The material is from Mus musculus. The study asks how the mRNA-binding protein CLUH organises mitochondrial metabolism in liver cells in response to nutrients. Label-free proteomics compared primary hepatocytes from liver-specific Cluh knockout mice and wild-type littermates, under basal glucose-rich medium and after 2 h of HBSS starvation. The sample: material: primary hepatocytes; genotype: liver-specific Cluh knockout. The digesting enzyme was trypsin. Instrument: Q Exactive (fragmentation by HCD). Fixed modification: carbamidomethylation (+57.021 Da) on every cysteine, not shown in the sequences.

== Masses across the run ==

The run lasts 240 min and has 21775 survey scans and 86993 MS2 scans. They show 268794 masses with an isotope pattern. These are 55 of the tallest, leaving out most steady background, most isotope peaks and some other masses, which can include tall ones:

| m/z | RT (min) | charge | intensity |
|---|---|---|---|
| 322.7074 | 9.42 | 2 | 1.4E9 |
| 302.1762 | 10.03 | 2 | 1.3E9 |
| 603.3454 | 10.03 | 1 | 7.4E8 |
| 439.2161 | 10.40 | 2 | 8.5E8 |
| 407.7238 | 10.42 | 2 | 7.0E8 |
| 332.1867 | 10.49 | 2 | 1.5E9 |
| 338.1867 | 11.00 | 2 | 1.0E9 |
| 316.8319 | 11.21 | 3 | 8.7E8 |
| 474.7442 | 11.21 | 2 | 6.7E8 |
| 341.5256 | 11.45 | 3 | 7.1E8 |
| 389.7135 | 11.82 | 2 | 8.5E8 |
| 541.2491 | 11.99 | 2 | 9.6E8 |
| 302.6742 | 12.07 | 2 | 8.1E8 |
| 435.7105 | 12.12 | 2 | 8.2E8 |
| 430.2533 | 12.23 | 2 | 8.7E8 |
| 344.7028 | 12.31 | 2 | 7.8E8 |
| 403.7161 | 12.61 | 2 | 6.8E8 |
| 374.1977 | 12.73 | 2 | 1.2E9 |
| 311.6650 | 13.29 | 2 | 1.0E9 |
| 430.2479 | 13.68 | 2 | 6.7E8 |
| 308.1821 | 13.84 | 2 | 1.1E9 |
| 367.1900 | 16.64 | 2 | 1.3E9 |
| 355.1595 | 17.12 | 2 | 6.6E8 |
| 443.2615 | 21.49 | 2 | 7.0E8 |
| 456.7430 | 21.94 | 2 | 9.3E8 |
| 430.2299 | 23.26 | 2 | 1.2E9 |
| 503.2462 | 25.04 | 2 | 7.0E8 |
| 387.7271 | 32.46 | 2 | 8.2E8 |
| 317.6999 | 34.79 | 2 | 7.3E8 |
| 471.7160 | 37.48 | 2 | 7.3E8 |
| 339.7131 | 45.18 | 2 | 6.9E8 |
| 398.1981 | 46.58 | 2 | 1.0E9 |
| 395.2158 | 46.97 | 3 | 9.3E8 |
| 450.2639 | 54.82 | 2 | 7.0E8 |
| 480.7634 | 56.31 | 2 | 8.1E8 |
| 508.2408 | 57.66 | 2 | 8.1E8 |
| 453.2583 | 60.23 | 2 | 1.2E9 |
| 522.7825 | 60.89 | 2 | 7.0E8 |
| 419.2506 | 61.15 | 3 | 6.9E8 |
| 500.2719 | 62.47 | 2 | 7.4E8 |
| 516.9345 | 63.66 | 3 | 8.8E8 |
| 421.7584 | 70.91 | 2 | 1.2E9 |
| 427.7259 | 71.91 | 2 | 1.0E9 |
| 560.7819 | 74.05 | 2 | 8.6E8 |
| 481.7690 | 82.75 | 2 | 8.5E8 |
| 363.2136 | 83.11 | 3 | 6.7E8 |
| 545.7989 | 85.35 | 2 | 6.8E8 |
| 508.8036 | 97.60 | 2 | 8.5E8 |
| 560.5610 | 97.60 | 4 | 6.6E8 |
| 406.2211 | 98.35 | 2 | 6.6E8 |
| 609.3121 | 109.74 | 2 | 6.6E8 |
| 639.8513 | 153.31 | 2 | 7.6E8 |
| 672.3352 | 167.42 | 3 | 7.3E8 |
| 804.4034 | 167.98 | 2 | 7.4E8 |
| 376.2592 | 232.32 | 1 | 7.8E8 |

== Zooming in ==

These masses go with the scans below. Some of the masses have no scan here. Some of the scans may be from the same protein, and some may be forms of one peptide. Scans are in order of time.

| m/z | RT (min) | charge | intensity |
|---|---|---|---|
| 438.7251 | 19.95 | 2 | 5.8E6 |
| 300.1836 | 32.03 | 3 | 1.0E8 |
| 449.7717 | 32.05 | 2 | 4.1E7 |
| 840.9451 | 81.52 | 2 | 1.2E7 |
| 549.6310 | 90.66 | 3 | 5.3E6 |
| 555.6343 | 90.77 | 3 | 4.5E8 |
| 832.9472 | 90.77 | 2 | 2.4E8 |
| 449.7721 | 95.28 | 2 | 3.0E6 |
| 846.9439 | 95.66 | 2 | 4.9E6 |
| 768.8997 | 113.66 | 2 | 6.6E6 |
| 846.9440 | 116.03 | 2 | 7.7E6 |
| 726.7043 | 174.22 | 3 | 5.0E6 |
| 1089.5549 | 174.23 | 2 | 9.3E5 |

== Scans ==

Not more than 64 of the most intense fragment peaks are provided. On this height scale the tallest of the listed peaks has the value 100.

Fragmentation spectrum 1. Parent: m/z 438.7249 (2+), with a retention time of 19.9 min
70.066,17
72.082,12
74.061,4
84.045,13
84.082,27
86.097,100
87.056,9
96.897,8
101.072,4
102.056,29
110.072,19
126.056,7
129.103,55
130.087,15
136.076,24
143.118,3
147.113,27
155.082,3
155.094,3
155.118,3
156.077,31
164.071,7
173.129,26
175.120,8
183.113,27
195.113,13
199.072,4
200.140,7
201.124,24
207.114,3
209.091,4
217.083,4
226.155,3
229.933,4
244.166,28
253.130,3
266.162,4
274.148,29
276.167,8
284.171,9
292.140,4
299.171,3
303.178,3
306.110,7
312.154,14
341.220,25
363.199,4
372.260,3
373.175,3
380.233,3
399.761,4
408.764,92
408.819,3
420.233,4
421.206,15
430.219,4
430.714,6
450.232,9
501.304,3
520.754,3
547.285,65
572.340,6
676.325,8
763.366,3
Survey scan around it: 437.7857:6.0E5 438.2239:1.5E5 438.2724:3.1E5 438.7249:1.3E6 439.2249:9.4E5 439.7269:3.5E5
Possible identities:
#1 LSEPSSTR, probability 99%
Source protein: Carbamoyl-phosphate synthase [ammonia], mitochondrial (Cps1, Q8C196)
Peak annotations:
70.066,17 immonium P
72.082,12 ?
74.061,4 immonium T
84.045,13 immonium E-H2O
84.082,27 ?
86.097,100 immonium L/I
87.056,9 ?
96.897,8 ?
101.072,4 ?
102.056,29 immonium E
110.072,19 ?
126.056,7 ?
129.103,55 ?
130.087,15 ?
136.076,24 ?
143.118,3 ?
147.113,27 ?
155.082,3 ?
155.094,3 ?
155.118,3 ?
156.077,31 ?
164.071,7 ?
173.129,26 a2
175.120,8 y1
183.113,27 b2-H2O
195.113,13 ?
199.072,4 ?
200.140,7 ?
201.124,24 b2
207.114,3 ?
209.091,4 ?
217.083,4 ?
226.155,3 ?
229.933,4 ?
244.166,28 ?
253.130,3 ?
266.162,4 ?
274.148,29 y5++
276.167,8 y2
284.171,9 ?
292.140,4 ?
299.171,3 ?
303.178,3 ?
306.110,7 ?
312.154,14 b3-H2O
341.220,25 ?
363.199,4 y3
372.260,3 ?
373.175,3 y7-H2O++
380.233,3 ?
399.761,4 ?
408.764,92 ?
408.819,3 ?
420.233,4 ?
421.206,15 ?
430.219,4 ?
430.714,6 ?
450.232,9 y4
501.304,3 ?
520.754,3 ?
547.285,65 y5
572.340,6 ?
676.325,8 y6
763.366,3 y7

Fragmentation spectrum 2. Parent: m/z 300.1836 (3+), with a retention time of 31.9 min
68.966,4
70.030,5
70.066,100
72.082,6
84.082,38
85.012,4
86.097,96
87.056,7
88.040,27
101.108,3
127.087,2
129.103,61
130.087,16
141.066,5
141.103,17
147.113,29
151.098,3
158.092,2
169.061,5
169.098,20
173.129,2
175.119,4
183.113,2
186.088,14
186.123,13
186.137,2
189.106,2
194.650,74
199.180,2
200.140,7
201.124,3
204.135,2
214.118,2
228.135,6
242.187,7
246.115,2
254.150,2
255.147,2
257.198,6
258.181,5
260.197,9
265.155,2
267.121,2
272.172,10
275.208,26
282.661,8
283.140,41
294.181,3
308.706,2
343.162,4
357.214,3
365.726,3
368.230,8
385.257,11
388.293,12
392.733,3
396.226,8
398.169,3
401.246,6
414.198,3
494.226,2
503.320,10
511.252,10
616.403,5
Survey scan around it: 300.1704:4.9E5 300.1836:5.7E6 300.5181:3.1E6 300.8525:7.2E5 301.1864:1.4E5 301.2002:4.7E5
Possible identities:
#1 PANLDLKK, probability 99%
Source protein: Carbamoyl-phosphate synthase [ammonia], mitochondrial (Cps1, Q8C196)
Peak annotations:
68.966,4 ?
70.030,5 ?
70.066,100 immonium P
72.082,6 ?
84.082,38 immonium K-NH3
85.012,4 ?
86.097,96 immonium L/I
87.056,7 immonium N
88.040,27 immonium D
101.108,3 immonium K
127.087,2 ?
129.103,61 y1-H2O
130.087,16 y1-NH3
141.066,5 ?
141.103,17 a2
147.113,29 y1
151.098,3 ?
158.092,2 int. AN-CO
169.061,5 ?
169.098,20 b2
173.129,2 ?
175.119,4 ?
183.113,2 ?
186.088,14 int. AN
186.123,13 ?
186.137,2 y3-NH3++
189.106,2 ?
194.650,74 y3++
199.180,2 ?
200.140,7 int. NL-CO
201.124,3 ?
204.135,2 ?
214.118,2 ?
228.135,6 int. NL
242.187,7 int. LK
246.115,2 ?
254.150,2 ?
255.147,2 a3
257.198,6 y2-H2O
258.181,5 y2-NH3
260.197,9 ?
265.155,2 ?
267.121,2 ?
272.172,10 ?
275.208,26 y2
282.661,8 ?
283.140,41 b3
294.181,3 prec-H2O+++
308.706,2 y5++
343.162,4 int. NLD
357.214,3 y6-NH3++
365.726,3 y6++
368.230,8 a4
385.257,11 ?
388.293,12 y3
392.733,3 y7-NH3++
396.226,8 b4
398.169,3 ?
401.246,6 y7++
414.198,3 int. ANLD
494.226,2 b5-NH3
503.320,10 y4
511.252,10 b5
616.403,5 y5

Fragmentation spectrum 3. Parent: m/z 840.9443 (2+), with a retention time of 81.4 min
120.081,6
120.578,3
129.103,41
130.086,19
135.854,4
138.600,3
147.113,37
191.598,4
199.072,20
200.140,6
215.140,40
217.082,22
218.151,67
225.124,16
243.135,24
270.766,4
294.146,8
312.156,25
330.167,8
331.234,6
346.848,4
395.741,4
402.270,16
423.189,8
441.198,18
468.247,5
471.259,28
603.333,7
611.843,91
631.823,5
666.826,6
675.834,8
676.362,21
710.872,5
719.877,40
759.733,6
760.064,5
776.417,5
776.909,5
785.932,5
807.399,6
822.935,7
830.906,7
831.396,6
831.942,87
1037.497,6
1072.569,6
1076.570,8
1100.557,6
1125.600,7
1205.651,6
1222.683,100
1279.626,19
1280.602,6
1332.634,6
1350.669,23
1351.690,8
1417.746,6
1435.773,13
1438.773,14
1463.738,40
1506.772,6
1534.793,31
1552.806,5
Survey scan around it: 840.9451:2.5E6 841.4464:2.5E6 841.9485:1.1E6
Possible identities:
#1 ELSEP(ox)SSTRIYAIAK, probability 55%
Source protein: Carbamoyl-phosphate synthase [ammonia], mitochondrial (Cps1, Q8C196), if the peptide is right
Peak annotations:
120.081,6 ?
120.578,3 ?
129.103,41 y1-H2O
130.086,19 y1-NH3
135.854,4 ?
138.600,3 ?
147.113,37 y1
191.598,4 ?
199.072,20 int. SE-H2O
200.140,6 y2-H2O
215.140,40 a2
217.082,22 int. SE
218.151,67 y2
225.124,16 b2-H2O
243.135,24 b2
270.766,4 ?
294.146,8 ?
312.156,25 b3-H2O
330.167,8 b3
331.234,6 y3
346.848,4 ?
395.741,4 ?
402.270,16 y4
423.189,8 ?
441.198,18 b4-H2O
468.247,5 ?
471.259,28 ?
603.333,7 y11-NH3++
611.843,91 y11++
631.823,5 ?
666.826,6 b12-H2O++
675.834,8 b12++
676.362,21 y12++
710.872,5 y13-H2O++
719.877,40 y13++
759.733,6 ?
760.064,5 ?
776.417,5 y14++
776.909,5 ?
785.932,5 ?
807.399,6 ?
822.935,7 ?
830.906,7 ?
831.396,6 ?
831.942,87 prec-H2O++
1037.497,6 ?
1072.569,6 ?
1076.570,8 ?
1100.557,6 ?
1125.600,7 ?
1205.651,6 y11-NH3
1222.683,100 y11
1279.626,19 b11
1280.602,6 ?
1332.634,6 b12-H2O
1350.669,23 b12
1351.690,8 ?
1417.746,6 ?
1435.773,13 ?
1438.773,14 y13
1463.738,40 b13
1506.772,6 ?
1534.793,31 b14
1552.806,5 ?

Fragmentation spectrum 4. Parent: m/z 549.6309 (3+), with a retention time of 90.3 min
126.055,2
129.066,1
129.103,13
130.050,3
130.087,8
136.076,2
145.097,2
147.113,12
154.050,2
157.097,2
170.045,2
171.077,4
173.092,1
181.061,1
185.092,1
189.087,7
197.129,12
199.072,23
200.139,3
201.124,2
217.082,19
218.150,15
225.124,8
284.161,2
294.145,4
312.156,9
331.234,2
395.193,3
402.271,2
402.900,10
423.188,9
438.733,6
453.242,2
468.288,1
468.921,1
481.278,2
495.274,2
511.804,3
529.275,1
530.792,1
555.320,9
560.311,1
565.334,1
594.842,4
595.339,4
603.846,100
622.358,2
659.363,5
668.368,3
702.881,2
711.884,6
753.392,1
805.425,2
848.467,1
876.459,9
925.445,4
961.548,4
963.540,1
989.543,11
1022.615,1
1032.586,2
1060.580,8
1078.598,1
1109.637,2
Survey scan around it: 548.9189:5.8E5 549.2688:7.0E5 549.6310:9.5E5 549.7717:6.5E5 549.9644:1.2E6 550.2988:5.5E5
Possible identities:
#1 E(-h2o)LSEPSSTRIYAIAK, probability 55%
#2 ELS(-h2o)EPSSTRIYAIAK, probability 25%
Too few site-determining ions to place the modification firmly.
Source protein: Carbamoyl-phosphate synthase [ammonia], mitochondrial (Cps1, Q8C196), if the peptide is right
Peak annotations for the leading candidate:
126.055,2 ?
129.066,1 ?
129.103,13 y1-H2O
130.050,3 ?
130.087,8 y1-NH3
136.076,2 immonium Y
145.097,2 ?
147.113,12 y1
154.050,2 ?
157.097,2 int. PS-CO
170.045,2 ?
171.077,4 int. ST-H2O
173.092,1 ?
181.061,1 ?
185.092,1 int. PS
189.087,7 int. ST
197.129,12 a2
199.072,23 int. SE-H2O
200.139,3 y2-H2O
201.124,2 y2-NH3
217.082,19 int. SE
218.150,15 y2
225.124,8 b2
284.161,2 a3
294.145,4 b3-H2O
312.156,9 b3
331.234,2 y3
395.193,3 ?
402.271,2 y4
402.900,10 ?
423.188,9 b4-H2O
438.733,6 ?
453.242,2 ?
468.288,1 y8++
468.921,1 ?
481.278,2 ?
495.274,2 ?
511.804,3 y9++
529.275,1 int. PSSTR
530.792,1 ?
555.320,9 y10++
560.311,1 ?
565.334,1 y5
594.842,4 y11-H2O++
595.339,4 y11-NH3++
603.846,100 y11++
622.358,2 ?
659.363,5 y12-H2O++
668.368,3 y12++
702.881,2 y13-H2O++
711.884,6 y13++
753.392,1 ?
805.425,2 ?
848.467,1 ?
876.459,9 ?
925.445,4 ?
961.548,4 ?
963.540,1 ?
989.543,11 ?
1022.615,1 ?
1032.586,2 ?
1060.580,8 ?
1078.598,1 ?
1109.637,2 y10

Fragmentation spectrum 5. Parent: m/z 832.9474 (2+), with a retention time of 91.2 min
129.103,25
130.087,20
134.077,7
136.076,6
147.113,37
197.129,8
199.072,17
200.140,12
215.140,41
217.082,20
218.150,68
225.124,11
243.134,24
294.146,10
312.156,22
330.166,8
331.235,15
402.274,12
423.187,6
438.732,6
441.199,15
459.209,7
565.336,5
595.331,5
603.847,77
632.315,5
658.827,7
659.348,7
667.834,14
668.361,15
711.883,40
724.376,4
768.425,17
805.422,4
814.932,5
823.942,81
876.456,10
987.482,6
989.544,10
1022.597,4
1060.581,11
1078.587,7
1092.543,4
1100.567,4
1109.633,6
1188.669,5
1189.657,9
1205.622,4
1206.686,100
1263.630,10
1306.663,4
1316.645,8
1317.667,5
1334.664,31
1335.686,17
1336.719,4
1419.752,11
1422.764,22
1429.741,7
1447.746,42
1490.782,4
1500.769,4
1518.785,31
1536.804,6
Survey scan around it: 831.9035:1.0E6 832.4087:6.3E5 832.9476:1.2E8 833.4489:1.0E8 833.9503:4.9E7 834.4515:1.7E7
Possible identities:
#1 ELSEPSSTRIYAIAK, probability 99%
Source protein: Carbamoyl-phosphate synthase [ammonia], mitochondrial (Cps1, Q8C196)
Peak annotations:
129.103,25 y1-H2O
130.087,20 y1-NH3
134.077,7 ?
136.076,6 immonium Y
147.113,37 y1
197.129,8 ?
199.072,17 int. SE-H2O
200.140,12 y2-H2O
215.140,41 a2
217.082,20 int. SE
218.150,68 y2
225.124,11 b2-H2O
243.134,24 b2
294.146,10 ?
312.156,22 b3-H2O
330.166,8 b3
331.235,15 y3
402.274,12 y4
423.187,6 ?
438.732,6 ?
441.199,15 b4-H2O
459.209,7 b4
565.336,5 y5
595.331,5 y11-NH3++
603.847,77 y11++
632.315,5 b11++
658.827,7 b12-H2O++
659.348,7 ?
667.834,14 b12++
668.361,15 ?
711.883,40 y13++
724.376,4 b13++
768.425,17 y14++
805.422,4 ?
814.932,5 ?
823.942,81 prec-H2O++
876.456,10 ?
987.482,6 b9
989.544,10 ?
1022.597,4 y9
1060.581,11 ?
1078.587,7 ?
1092.543,4 ?
1100.567,4 b10
1109.633,6 y10
1188.669,5 y11-H2O
1189.657,9 y11-NH3
1205.622,4 ?
1206.686,100 y11
1263.630,10 b11
1306.663,4 a12
1316.645,8 b12-H2O
1317.667,5 ?
1334.664,31 b12
1335.686,17 ?
1336.719,4 ?
1419.752,11 a13
1422.764,22 y13
1429.741,7 b13-H2O
1447.746,42 b13
1490.782,4 a14
1500.769,4 b14-H2O
1518.785,31 b14
1536.804,6 ?

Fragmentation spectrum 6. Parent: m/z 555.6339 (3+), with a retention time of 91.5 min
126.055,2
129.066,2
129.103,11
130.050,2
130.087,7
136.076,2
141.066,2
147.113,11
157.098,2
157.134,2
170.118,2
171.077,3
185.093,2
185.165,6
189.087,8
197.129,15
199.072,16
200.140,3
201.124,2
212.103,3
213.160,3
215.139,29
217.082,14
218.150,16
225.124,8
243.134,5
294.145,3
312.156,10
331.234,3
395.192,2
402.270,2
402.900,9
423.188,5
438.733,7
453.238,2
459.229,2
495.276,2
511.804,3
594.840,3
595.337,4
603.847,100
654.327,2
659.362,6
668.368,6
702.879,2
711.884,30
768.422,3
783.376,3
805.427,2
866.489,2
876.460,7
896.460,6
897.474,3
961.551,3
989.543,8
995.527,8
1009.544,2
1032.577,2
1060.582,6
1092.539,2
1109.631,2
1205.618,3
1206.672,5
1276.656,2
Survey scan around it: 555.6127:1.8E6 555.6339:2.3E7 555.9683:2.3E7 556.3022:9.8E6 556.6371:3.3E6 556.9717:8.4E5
Same neutral mass as scan 5, at another charge and at about the same time. Shared peaks include that scan's y1, y2, y3, y4, y10, y11++, y13++ and y14++.
Possible identities:
#1 ELSEPSSTRIYAIAK, probability 99%
Source protein: Carbamoyl-phosphate synthase [ammonia], mitochondrial (Cps1, Q8C196)
Peak annotations:
126.055,2 ?
129.066,2 ?
129.103,11 y1-H2O
130.050,2 ?
130.087,7 y1-NH3
136.076,2 immonium Y
141.066,2 ?
147.113,11 y1
157.098,2 int. PS-CO
157.134,2 ?
170.118,2 ?
171.077,3 int. ST-H2O
185.093,2 int. PS
185.165,6 ?
189.087,8 int. ST
197.129,15 ?
199.072,16 int. SE-H2O
200.140,3 y2-H2O
201.124,2 y2-NH3
212.103,3 ?
213.160,3 ?
215.139,29 a2
217.082,14 int. SE
218.150,16 y2
225.124,8 b2-H2O
243.134,5 b2
294.145,3 ?
312.156,10 b3-H2O
331.234,3 y3
395.192,2 ?
402.270,2 y4
402.900,9 ?
423.188,5 ?
438.733,7 ?
453.238,2 ?
459.229,2 ?
495.276,2 ?
511.804,3 y9++
594.840,3 y11-H2O++
595.337,4 y11-NH3++
603.847,100 y11++
654.327,2 ?
659.362,6 y12-H2O++
668.368,6 y12++
702.879,2 y13-H2O++
711.884,30 y13++
768.422,3 y14++
783.376,3 ?
805.427,2 ?
866.489,2 ?
876.460,7 ?
896.460,6 ?
897.474,3 ?
961.551,3 ?
989.543,8 ?
995.527,8 ?
1009.544,2 ?
1032.577,2 ?
1060.582,6 ?
1092.539,2 ?
1109.631,2 y10
1205.618,3 ?
1206.672,5 ?
1276.656,2 ?

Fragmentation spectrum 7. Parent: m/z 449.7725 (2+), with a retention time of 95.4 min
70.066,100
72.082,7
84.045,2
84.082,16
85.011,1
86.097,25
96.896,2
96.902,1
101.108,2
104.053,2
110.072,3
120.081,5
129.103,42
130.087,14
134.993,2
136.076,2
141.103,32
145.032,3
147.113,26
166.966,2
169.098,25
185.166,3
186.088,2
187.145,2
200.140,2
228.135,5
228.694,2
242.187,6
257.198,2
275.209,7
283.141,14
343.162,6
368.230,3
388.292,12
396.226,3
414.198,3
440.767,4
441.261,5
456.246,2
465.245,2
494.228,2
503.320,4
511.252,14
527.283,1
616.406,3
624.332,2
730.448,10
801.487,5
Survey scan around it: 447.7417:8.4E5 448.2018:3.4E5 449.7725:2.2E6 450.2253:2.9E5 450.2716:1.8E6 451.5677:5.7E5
The same neutral mass as scan 2, in a different charge state, but 63 min later. Recurring here: that scan's b3, b4, b5, y1, y2, y3, y4 and y5.
Possible identities:
#1 PANLDLKK, probability 99%
Source protein: Carbamoyl-phosphate synthase [ammonia], mitochondrial (Cps1, Q8C196)
Peak annotations:
70.066,100 immonium P
72.082,7 ?
84.045,2 ?
84.082,16 immonium K-NH3
85.011,1 ?
86.097,25 immonium L/I
96.896,2 ?
96.902,1 ?
101.108,2 immonium K
104.053,2 ?
110.072,3 ?
120.081,5 ?
129.103,42 y1-H2O
130.087,14 y1-NH3
134.993,2 ?
136.076,2 ?
141.103,32 a2
145.032,3 ?
147.113,26 y1
166.966,2 ?
169.098,25 b2
185.166,3 ?
186.088,2 int. AN
187.145,2 ?
200.140,2 int. NL-CO
228.135,5 int. NL
228.694,2 ?
242.187,6 int. LK
257.198,2 y2-H2O
275.209,7 y2
283.141,14 b3
343.162,6 int. NLD
368.230,3 a4
388.292,12 y3
396.226,3 b4
414.198,3 int. ANLD
440.767,4 prec-H2O++
441.261,5 prec-NH3++
456.246,2 int. NLDL
465.245,2 ?
494.228,2 b5-NH3
503.320,4 y4
511.252,14 b5
527.283,1 ?
616.406,3 y5
624.332,2 b6
730.448,10 y6
801.487,5 y7

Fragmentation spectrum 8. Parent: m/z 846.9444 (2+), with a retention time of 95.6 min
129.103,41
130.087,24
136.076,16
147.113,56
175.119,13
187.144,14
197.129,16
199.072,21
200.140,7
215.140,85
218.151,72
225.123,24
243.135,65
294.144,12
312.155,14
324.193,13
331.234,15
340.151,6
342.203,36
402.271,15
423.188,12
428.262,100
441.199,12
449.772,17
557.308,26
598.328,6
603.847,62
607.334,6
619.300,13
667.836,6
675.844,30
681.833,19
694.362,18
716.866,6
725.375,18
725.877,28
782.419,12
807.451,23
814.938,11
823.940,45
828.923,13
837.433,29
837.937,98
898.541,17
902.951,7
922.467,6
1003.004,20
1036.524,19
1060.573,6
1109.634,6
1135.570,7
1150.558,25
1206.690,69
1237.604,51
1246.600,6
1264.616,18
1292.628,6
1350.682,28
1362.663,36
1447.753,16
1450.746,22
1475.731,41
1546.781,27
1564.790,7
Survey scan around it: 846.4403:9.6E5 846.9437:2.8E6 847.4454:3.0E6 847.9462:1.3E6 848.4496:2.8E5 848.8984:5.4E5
Compared with scan 5, the neutral mass is about 27.99 Da heavier. Shared peaks include that scan's b2, y1, y2, y3, y4, y10, y11 and y11++. Moved by the same mass, divided by the ion's charge: that scan's b12 to 1362.663, b12++ to 681.833, b13 to 1475.731, b14 to 1546.781, y13 to 1450.746.
Possible identities:
#1 ELS(fo)EPSSTRIYAIAK, probability 85%
Source protein: Carbamoyl-phosphate synthase [ammonia], mitochondrial (Cps1, Q8C196)
Peak annotations:
129.103,41 y1-H2O
130.087,24 y1-NH3
136.076,16 immonium Y
147.113,56 y1
175.119,13 ?
187.144,14 ?
197.129,16 ?
199.072,21 ?
200.140,7 y2-H2O
215.140,85 a2
218.151,72 y2
225.123,24 b2-H2O
243.135,65 b2
294.144,12 ?
312.155,14 ?
324.193,13 ?
331.234,15 y3
340.151,6 b3-H2O
342.203,36 ?
402.271,15 y4
423.188,12 ?
428.262,100 ?
441.199,12 ?
449.772,17 ?
557.308,26 ?
598.328,6 ?
603.847,62 y11++
607.334,6 ?
619.300,13 ?
667.836,6 ?
675.844,30 ?
681.833,19 b12++
694.362,18 ?
716.866,6 ?
725.375,18 ?
725.877,28 y13++
782.419,12 y14++
807.451,23 ?
814.938,11 ?
823.940,45 ?
828.923,13 ?
837.433,29 ?
837.937,98 prec-H2O++
898.541,17 ?
902.951,7 ?
922.467,6 ?
1003.004,20 ?
1036.524,19 ?
1060.573,6 ?
1109.634,6 y10
1135.570,7 ?
1150.558,25 ?
1206.690,69 y11
1237.604,51 ?
1246.600,6 ?
1264.616,18 ?
1292.628,6 ?
1350.682,28 ?
1362.663,36 b12
1447.753,16 a13
1450.746,22 y13
1475.731,41 b13
1546.781,27 b14
1564.790,7 ?

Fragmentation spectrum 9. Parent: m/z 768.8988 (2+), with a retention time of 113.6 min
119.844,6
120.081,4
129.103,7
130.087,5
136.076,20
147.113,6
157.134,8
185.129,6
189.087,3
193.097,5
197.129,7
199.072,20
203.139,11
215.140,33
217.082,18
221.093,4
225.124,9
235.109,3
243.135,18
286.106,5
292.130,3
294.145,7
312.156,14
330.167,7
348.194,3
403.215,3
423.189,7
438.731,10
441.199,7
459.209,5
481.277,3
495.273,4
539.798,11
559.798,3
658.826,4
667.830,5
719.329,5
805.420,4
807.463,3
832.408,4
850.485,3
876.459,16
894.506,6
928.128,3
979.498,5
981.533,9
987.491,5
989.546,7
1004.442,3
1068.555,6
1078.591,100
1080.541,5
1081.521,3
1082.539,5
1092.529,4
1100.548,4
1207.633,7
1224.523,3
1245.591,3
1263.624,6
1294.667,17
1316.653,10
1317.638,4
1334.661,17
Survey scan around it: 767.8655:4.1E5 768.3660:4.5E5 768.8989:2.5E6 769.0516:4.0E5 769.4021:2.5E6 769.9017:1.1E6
Compared with scan 6, this peptide measures about 128.10 Da lighter. Recurring here: scan 6's b2. Moved by the same mass, divided by the ion's charge: scan 6's y3 to 203.139 (y2 here), y10 to 981.533 (y9 here), y11++ to 539.798 (y10++ here).
Possible identities:
#1 ELSEPSSTRIYAIA, probability 99%
Source protein: Carbamoyl-phosphate synthase [ammonia], mitochondrial (Cps1, Q8C196)
Peak annotations:
119.844,6 ?
120.081,4 ?
129.103,7 ?
130.087,5 ?
136.076,20 immonium Y
147.113,6 ?
157.134,8 ?
185.129,6 y2-H2O
189.087,3 int. ST
193.097,5 ?
197.129,7 ?
199.072,20 int. SE-H2O
203.139,11 y2
215.140,33 a2
217.082,18 int. SE
221.093,4 ?
225.124,9 b2-H2O
235.109,3 int. YA
243.135,18 b2
286.106,5 ?
292.130,3 ?
294.145,7 ?
312.156,14 b3-H2O
330.167,7 b3
348.194,3 int. IYA
403.215,3 ?
423.189,7 ?
438.731,10 ?
441.199,7 b4-H2O
459.209,5 b4
481.277,3 ?
495.273,4 ?
539.798,11 y10++
559.798,3 ?
658.826,4 b12-H2O++
667.830,5 b12++
719.329,5 ?
805.420,4 ?
807.463,3 ?
832.408,4 ?
850.485,3 ?
876.459,16 ?
894.506,6 y8
928.128,3 ?
979.498,5 ?
981.533,9 y9
987.491,5 ?
989.546,7 ?
1004.442,3 ?
1068.555,6 ?
1078.591,100 y10
1080.541,5 ?
1081.521,3 ?
1082.539,5 ?
1092.529,4 ?
1100.548,4 ?
1207.633,7 y11
1224.523,3 ?
1245.591,3 ?
1263.624,6 b11
1294.667,17 y12
1316.653,10 b12-H2O
1317.638,4 b12-NH3
1334.661,17 b12

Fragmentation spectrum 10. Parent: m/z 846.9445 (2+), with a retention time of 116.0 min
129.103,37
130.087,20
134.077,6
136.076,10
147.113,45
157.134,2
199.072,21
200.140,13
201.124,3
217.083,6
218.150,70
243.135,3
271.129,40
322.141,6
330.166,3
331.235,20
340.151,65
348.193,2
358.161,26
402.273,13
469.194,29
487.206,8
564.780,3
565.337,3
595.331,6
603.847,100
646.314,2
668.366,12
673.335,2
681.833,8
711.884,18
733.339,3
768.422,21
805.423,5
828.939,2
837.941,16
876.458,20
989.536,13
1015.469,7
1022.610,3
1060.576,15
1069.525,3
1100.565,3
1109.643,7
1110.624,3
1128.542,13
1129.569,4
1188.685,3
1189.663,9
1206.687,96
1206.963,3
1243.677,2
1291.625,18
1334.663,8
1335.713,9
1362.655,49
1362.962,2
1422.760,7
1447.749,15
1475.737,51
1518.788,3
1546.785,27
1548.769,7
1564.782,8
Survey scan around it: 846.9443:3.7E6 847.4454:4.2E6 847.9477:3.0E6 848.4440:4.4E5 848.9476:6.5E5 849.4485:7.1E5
The same precursor as scan 8, but 20 min later. A modification may sit on another residue here, which would move the fragments between the two sites. Recurring here: scan 8's b14, y1, y2, y3, y4, y10, y11 and y11++.
Possible identities:
#1 (fo)-ELSEPSSTRIYAIAK, probability 90%
Source protein: Carbamoyl-phosphate synthase [ammonia], mitochondrial (Cps1, Q8C196)
Peak annotations:
129.103,37 y1-H2O
130.087,20 y1-NH3
134.077,6 ?
136.076,10 immonium Y
147.113,45 y1
157.134,2 ?
199.072,21 int. SE-H2O
200.140,13 y2-H2O
201.124,3 y2-NH3
217.083,6 int. SE
218.150,70 y2
243.135,3 a2
271.129,40 b2
322.141,6 ?
330.166,3 a3
331.235,20 y3
340.151,65 b3-H2O
348.193,2 int. IYA
358.161,26 b3
402.273,13 y4
469.194,29 b4-H2O
487.206,8 b4
564.780,3 b10++
565.337,3 y5
595.331,6 y11-NH3++
603.847,100 y11++
646.314,2 b11++
668.366,12 y12++
673.335,2 ?
681.833,8 b12++
711.884,18 y13++
733.339,3 ?
768.422,21 y14++
805.423,5 ?
828.939,2 ?
837.941,16 prec-H2O++
876.458,20 ?
989.536,13 ?
1015.469,7 b9
1022.610,3 y9
1060.576,15 ?
1069.525,3 ?
1100.565,3 a10
1109.643,7 y10
1110.624,3 ?
1128.542,13 b10
1129.569,4 ?
1188.685,3 y11-H2O
1189.663,9 y11-NH3
1206.687,96 y11
1206.963,3 ?
1243.677,2 ?
1291.625,18 b11
1334.663,8 a12
1335.713,9 y12
1362.655,49 b12
1362.962,2 ?
1422.760,7 y13
1447.749,15 a13
1475.737,51 b13
1518.788,3 a14
1546.785,27 b14
1548.769,7 ?
1564.782,8 ?

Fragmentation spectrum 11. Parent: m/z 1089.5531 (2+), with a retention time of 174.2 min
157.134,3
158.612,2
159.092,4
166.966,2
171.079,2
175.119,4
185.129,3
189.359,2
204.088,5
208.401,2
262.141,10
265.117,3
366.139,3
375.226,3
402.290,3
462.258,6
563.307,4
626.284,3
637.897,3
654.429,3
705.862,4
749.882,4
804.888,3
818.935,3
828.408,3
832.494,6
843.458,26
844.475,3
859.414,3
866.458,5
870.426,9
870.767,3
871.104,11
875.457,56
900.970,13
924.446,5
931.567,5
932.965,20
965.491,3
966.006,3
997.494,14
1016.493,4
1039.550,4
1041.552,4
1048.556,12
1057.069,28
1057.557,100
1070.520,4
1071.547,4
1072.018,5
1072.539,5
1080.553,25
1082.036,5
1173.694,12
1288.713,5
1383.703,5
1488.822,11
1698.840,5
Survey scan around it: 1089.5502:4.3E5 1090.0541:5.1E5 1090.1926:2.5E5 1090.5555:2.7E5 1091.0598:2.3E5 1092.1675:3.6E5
Possible identities:
#1 ALEN(deam)NM(ox)SLDEIVRLTSIDK, probability 98%
Source protein: Carbamoyl-phosphate synthase [ammonia], mitochondrial (Cps1, Q8C196)
Peak annotations:
157.134,3 a2
158.612,2 ?
159.092,4 ?
166.966,2 ?
171.079,2 ?
175.119,4 ?
185.129,3 b2
189.359,2 ?
204.088,5 ?
208.401,2 ?
262.141,10 y2
265.117,3 ?
366.139,3 ?
375.226,3 y3
402.290,3 ?
462.258,6 y4
563.307,4 y5
626.284,3 b6-CH4SO
637.897,3 ?
654.429,3 ?
705.862,4 ?
749.882,4 ?
804.888,3 ?
818.935,3 ?
828.408,3 ?
832.494,6 y7
843.458,26 y15-CH4SO++
844.475,3 ?
859.414,3 ?
866.458,5 y15-H2O++
870.426,9 ?
870.767,3 ?
871.104,11 ?
875.457,56 y15++
900.970,13 y16-CH4SO++
924.446,5 y16-NH3++
931.567,5 y8
932.965,20 y16++
965.491,3 y17-CH4SO++
966.006,3 ?
997.494,14 y17++
1016.493,4 b18++
1039.550,4 ?
1041.552,4 ?
1048.556,12 ?
1057.069,28 ?
1057.557,100 prec-CH4SO++
1070.520,4 ?
1071.547,4 ?
1072.018,5 ?
1072.539,5 ?
1080.553,25 prec-H2O++
1082.036,5 ?
1173.694,12 y10
1288.713,5 y11
1383.703,5 ?
1488.822,11 y13
1698.840,5 b15-H2O

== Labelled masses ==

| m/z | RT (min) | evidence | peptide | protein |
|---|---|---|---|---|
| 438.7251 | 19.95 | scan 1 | LSEPSSTR | Cps1 |
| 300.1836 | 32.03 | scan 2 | PANLDLKK | Cps1 |
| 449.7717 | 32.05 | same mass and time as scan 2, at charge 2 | PANLDLKK | Cps1 |
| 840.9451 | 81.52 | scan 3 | ELSEP(ox)SSTRIYAIAK (uncertain) | Cps1, if the peptide is right |
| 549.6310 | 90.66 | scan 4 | E(-h2o)LSEPSSTRIYAIAK (uncertain) | Cps1, if the peptide is right |
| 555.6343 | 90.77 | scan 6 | ELSEPSSTRIYAIAK | Cps1 |
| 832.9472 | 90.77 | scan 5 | ELSEPSSTRIYAIAK | Cps1 |
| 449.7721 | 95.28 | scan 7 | PANLDLKK | Cps1 |
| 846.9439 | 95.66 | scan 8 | ELS(fo)EPSSTRIYAIAK | Cps1 |
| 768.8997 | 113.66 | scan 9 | ELSEPSSTRIYAIA | Cps1 |
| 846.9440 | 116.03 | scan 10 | (fo)-ELSEPSSTRIYAIAK | Cps1 |
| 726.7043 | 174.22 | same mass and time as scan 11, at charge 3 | ALEN(deam)NM(ox)SLDEIVRLTSIDK | Cps1 |
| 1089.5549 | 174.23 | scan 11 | ALEN(deam)NM(ox)SLDEIVRLTSIDK | Cps1 |

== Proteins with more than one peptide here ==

- Scans 1, 2, 5, 6, 7, 8, 9, 10 and 11: 5 peptides of Carbamoyl-phosphate synthase [ammonia], mitochondrial (Cps1, Q8C196). These scans cover residues 834-875 of its 1500 residues. Scans 3 and 4 may belong here too.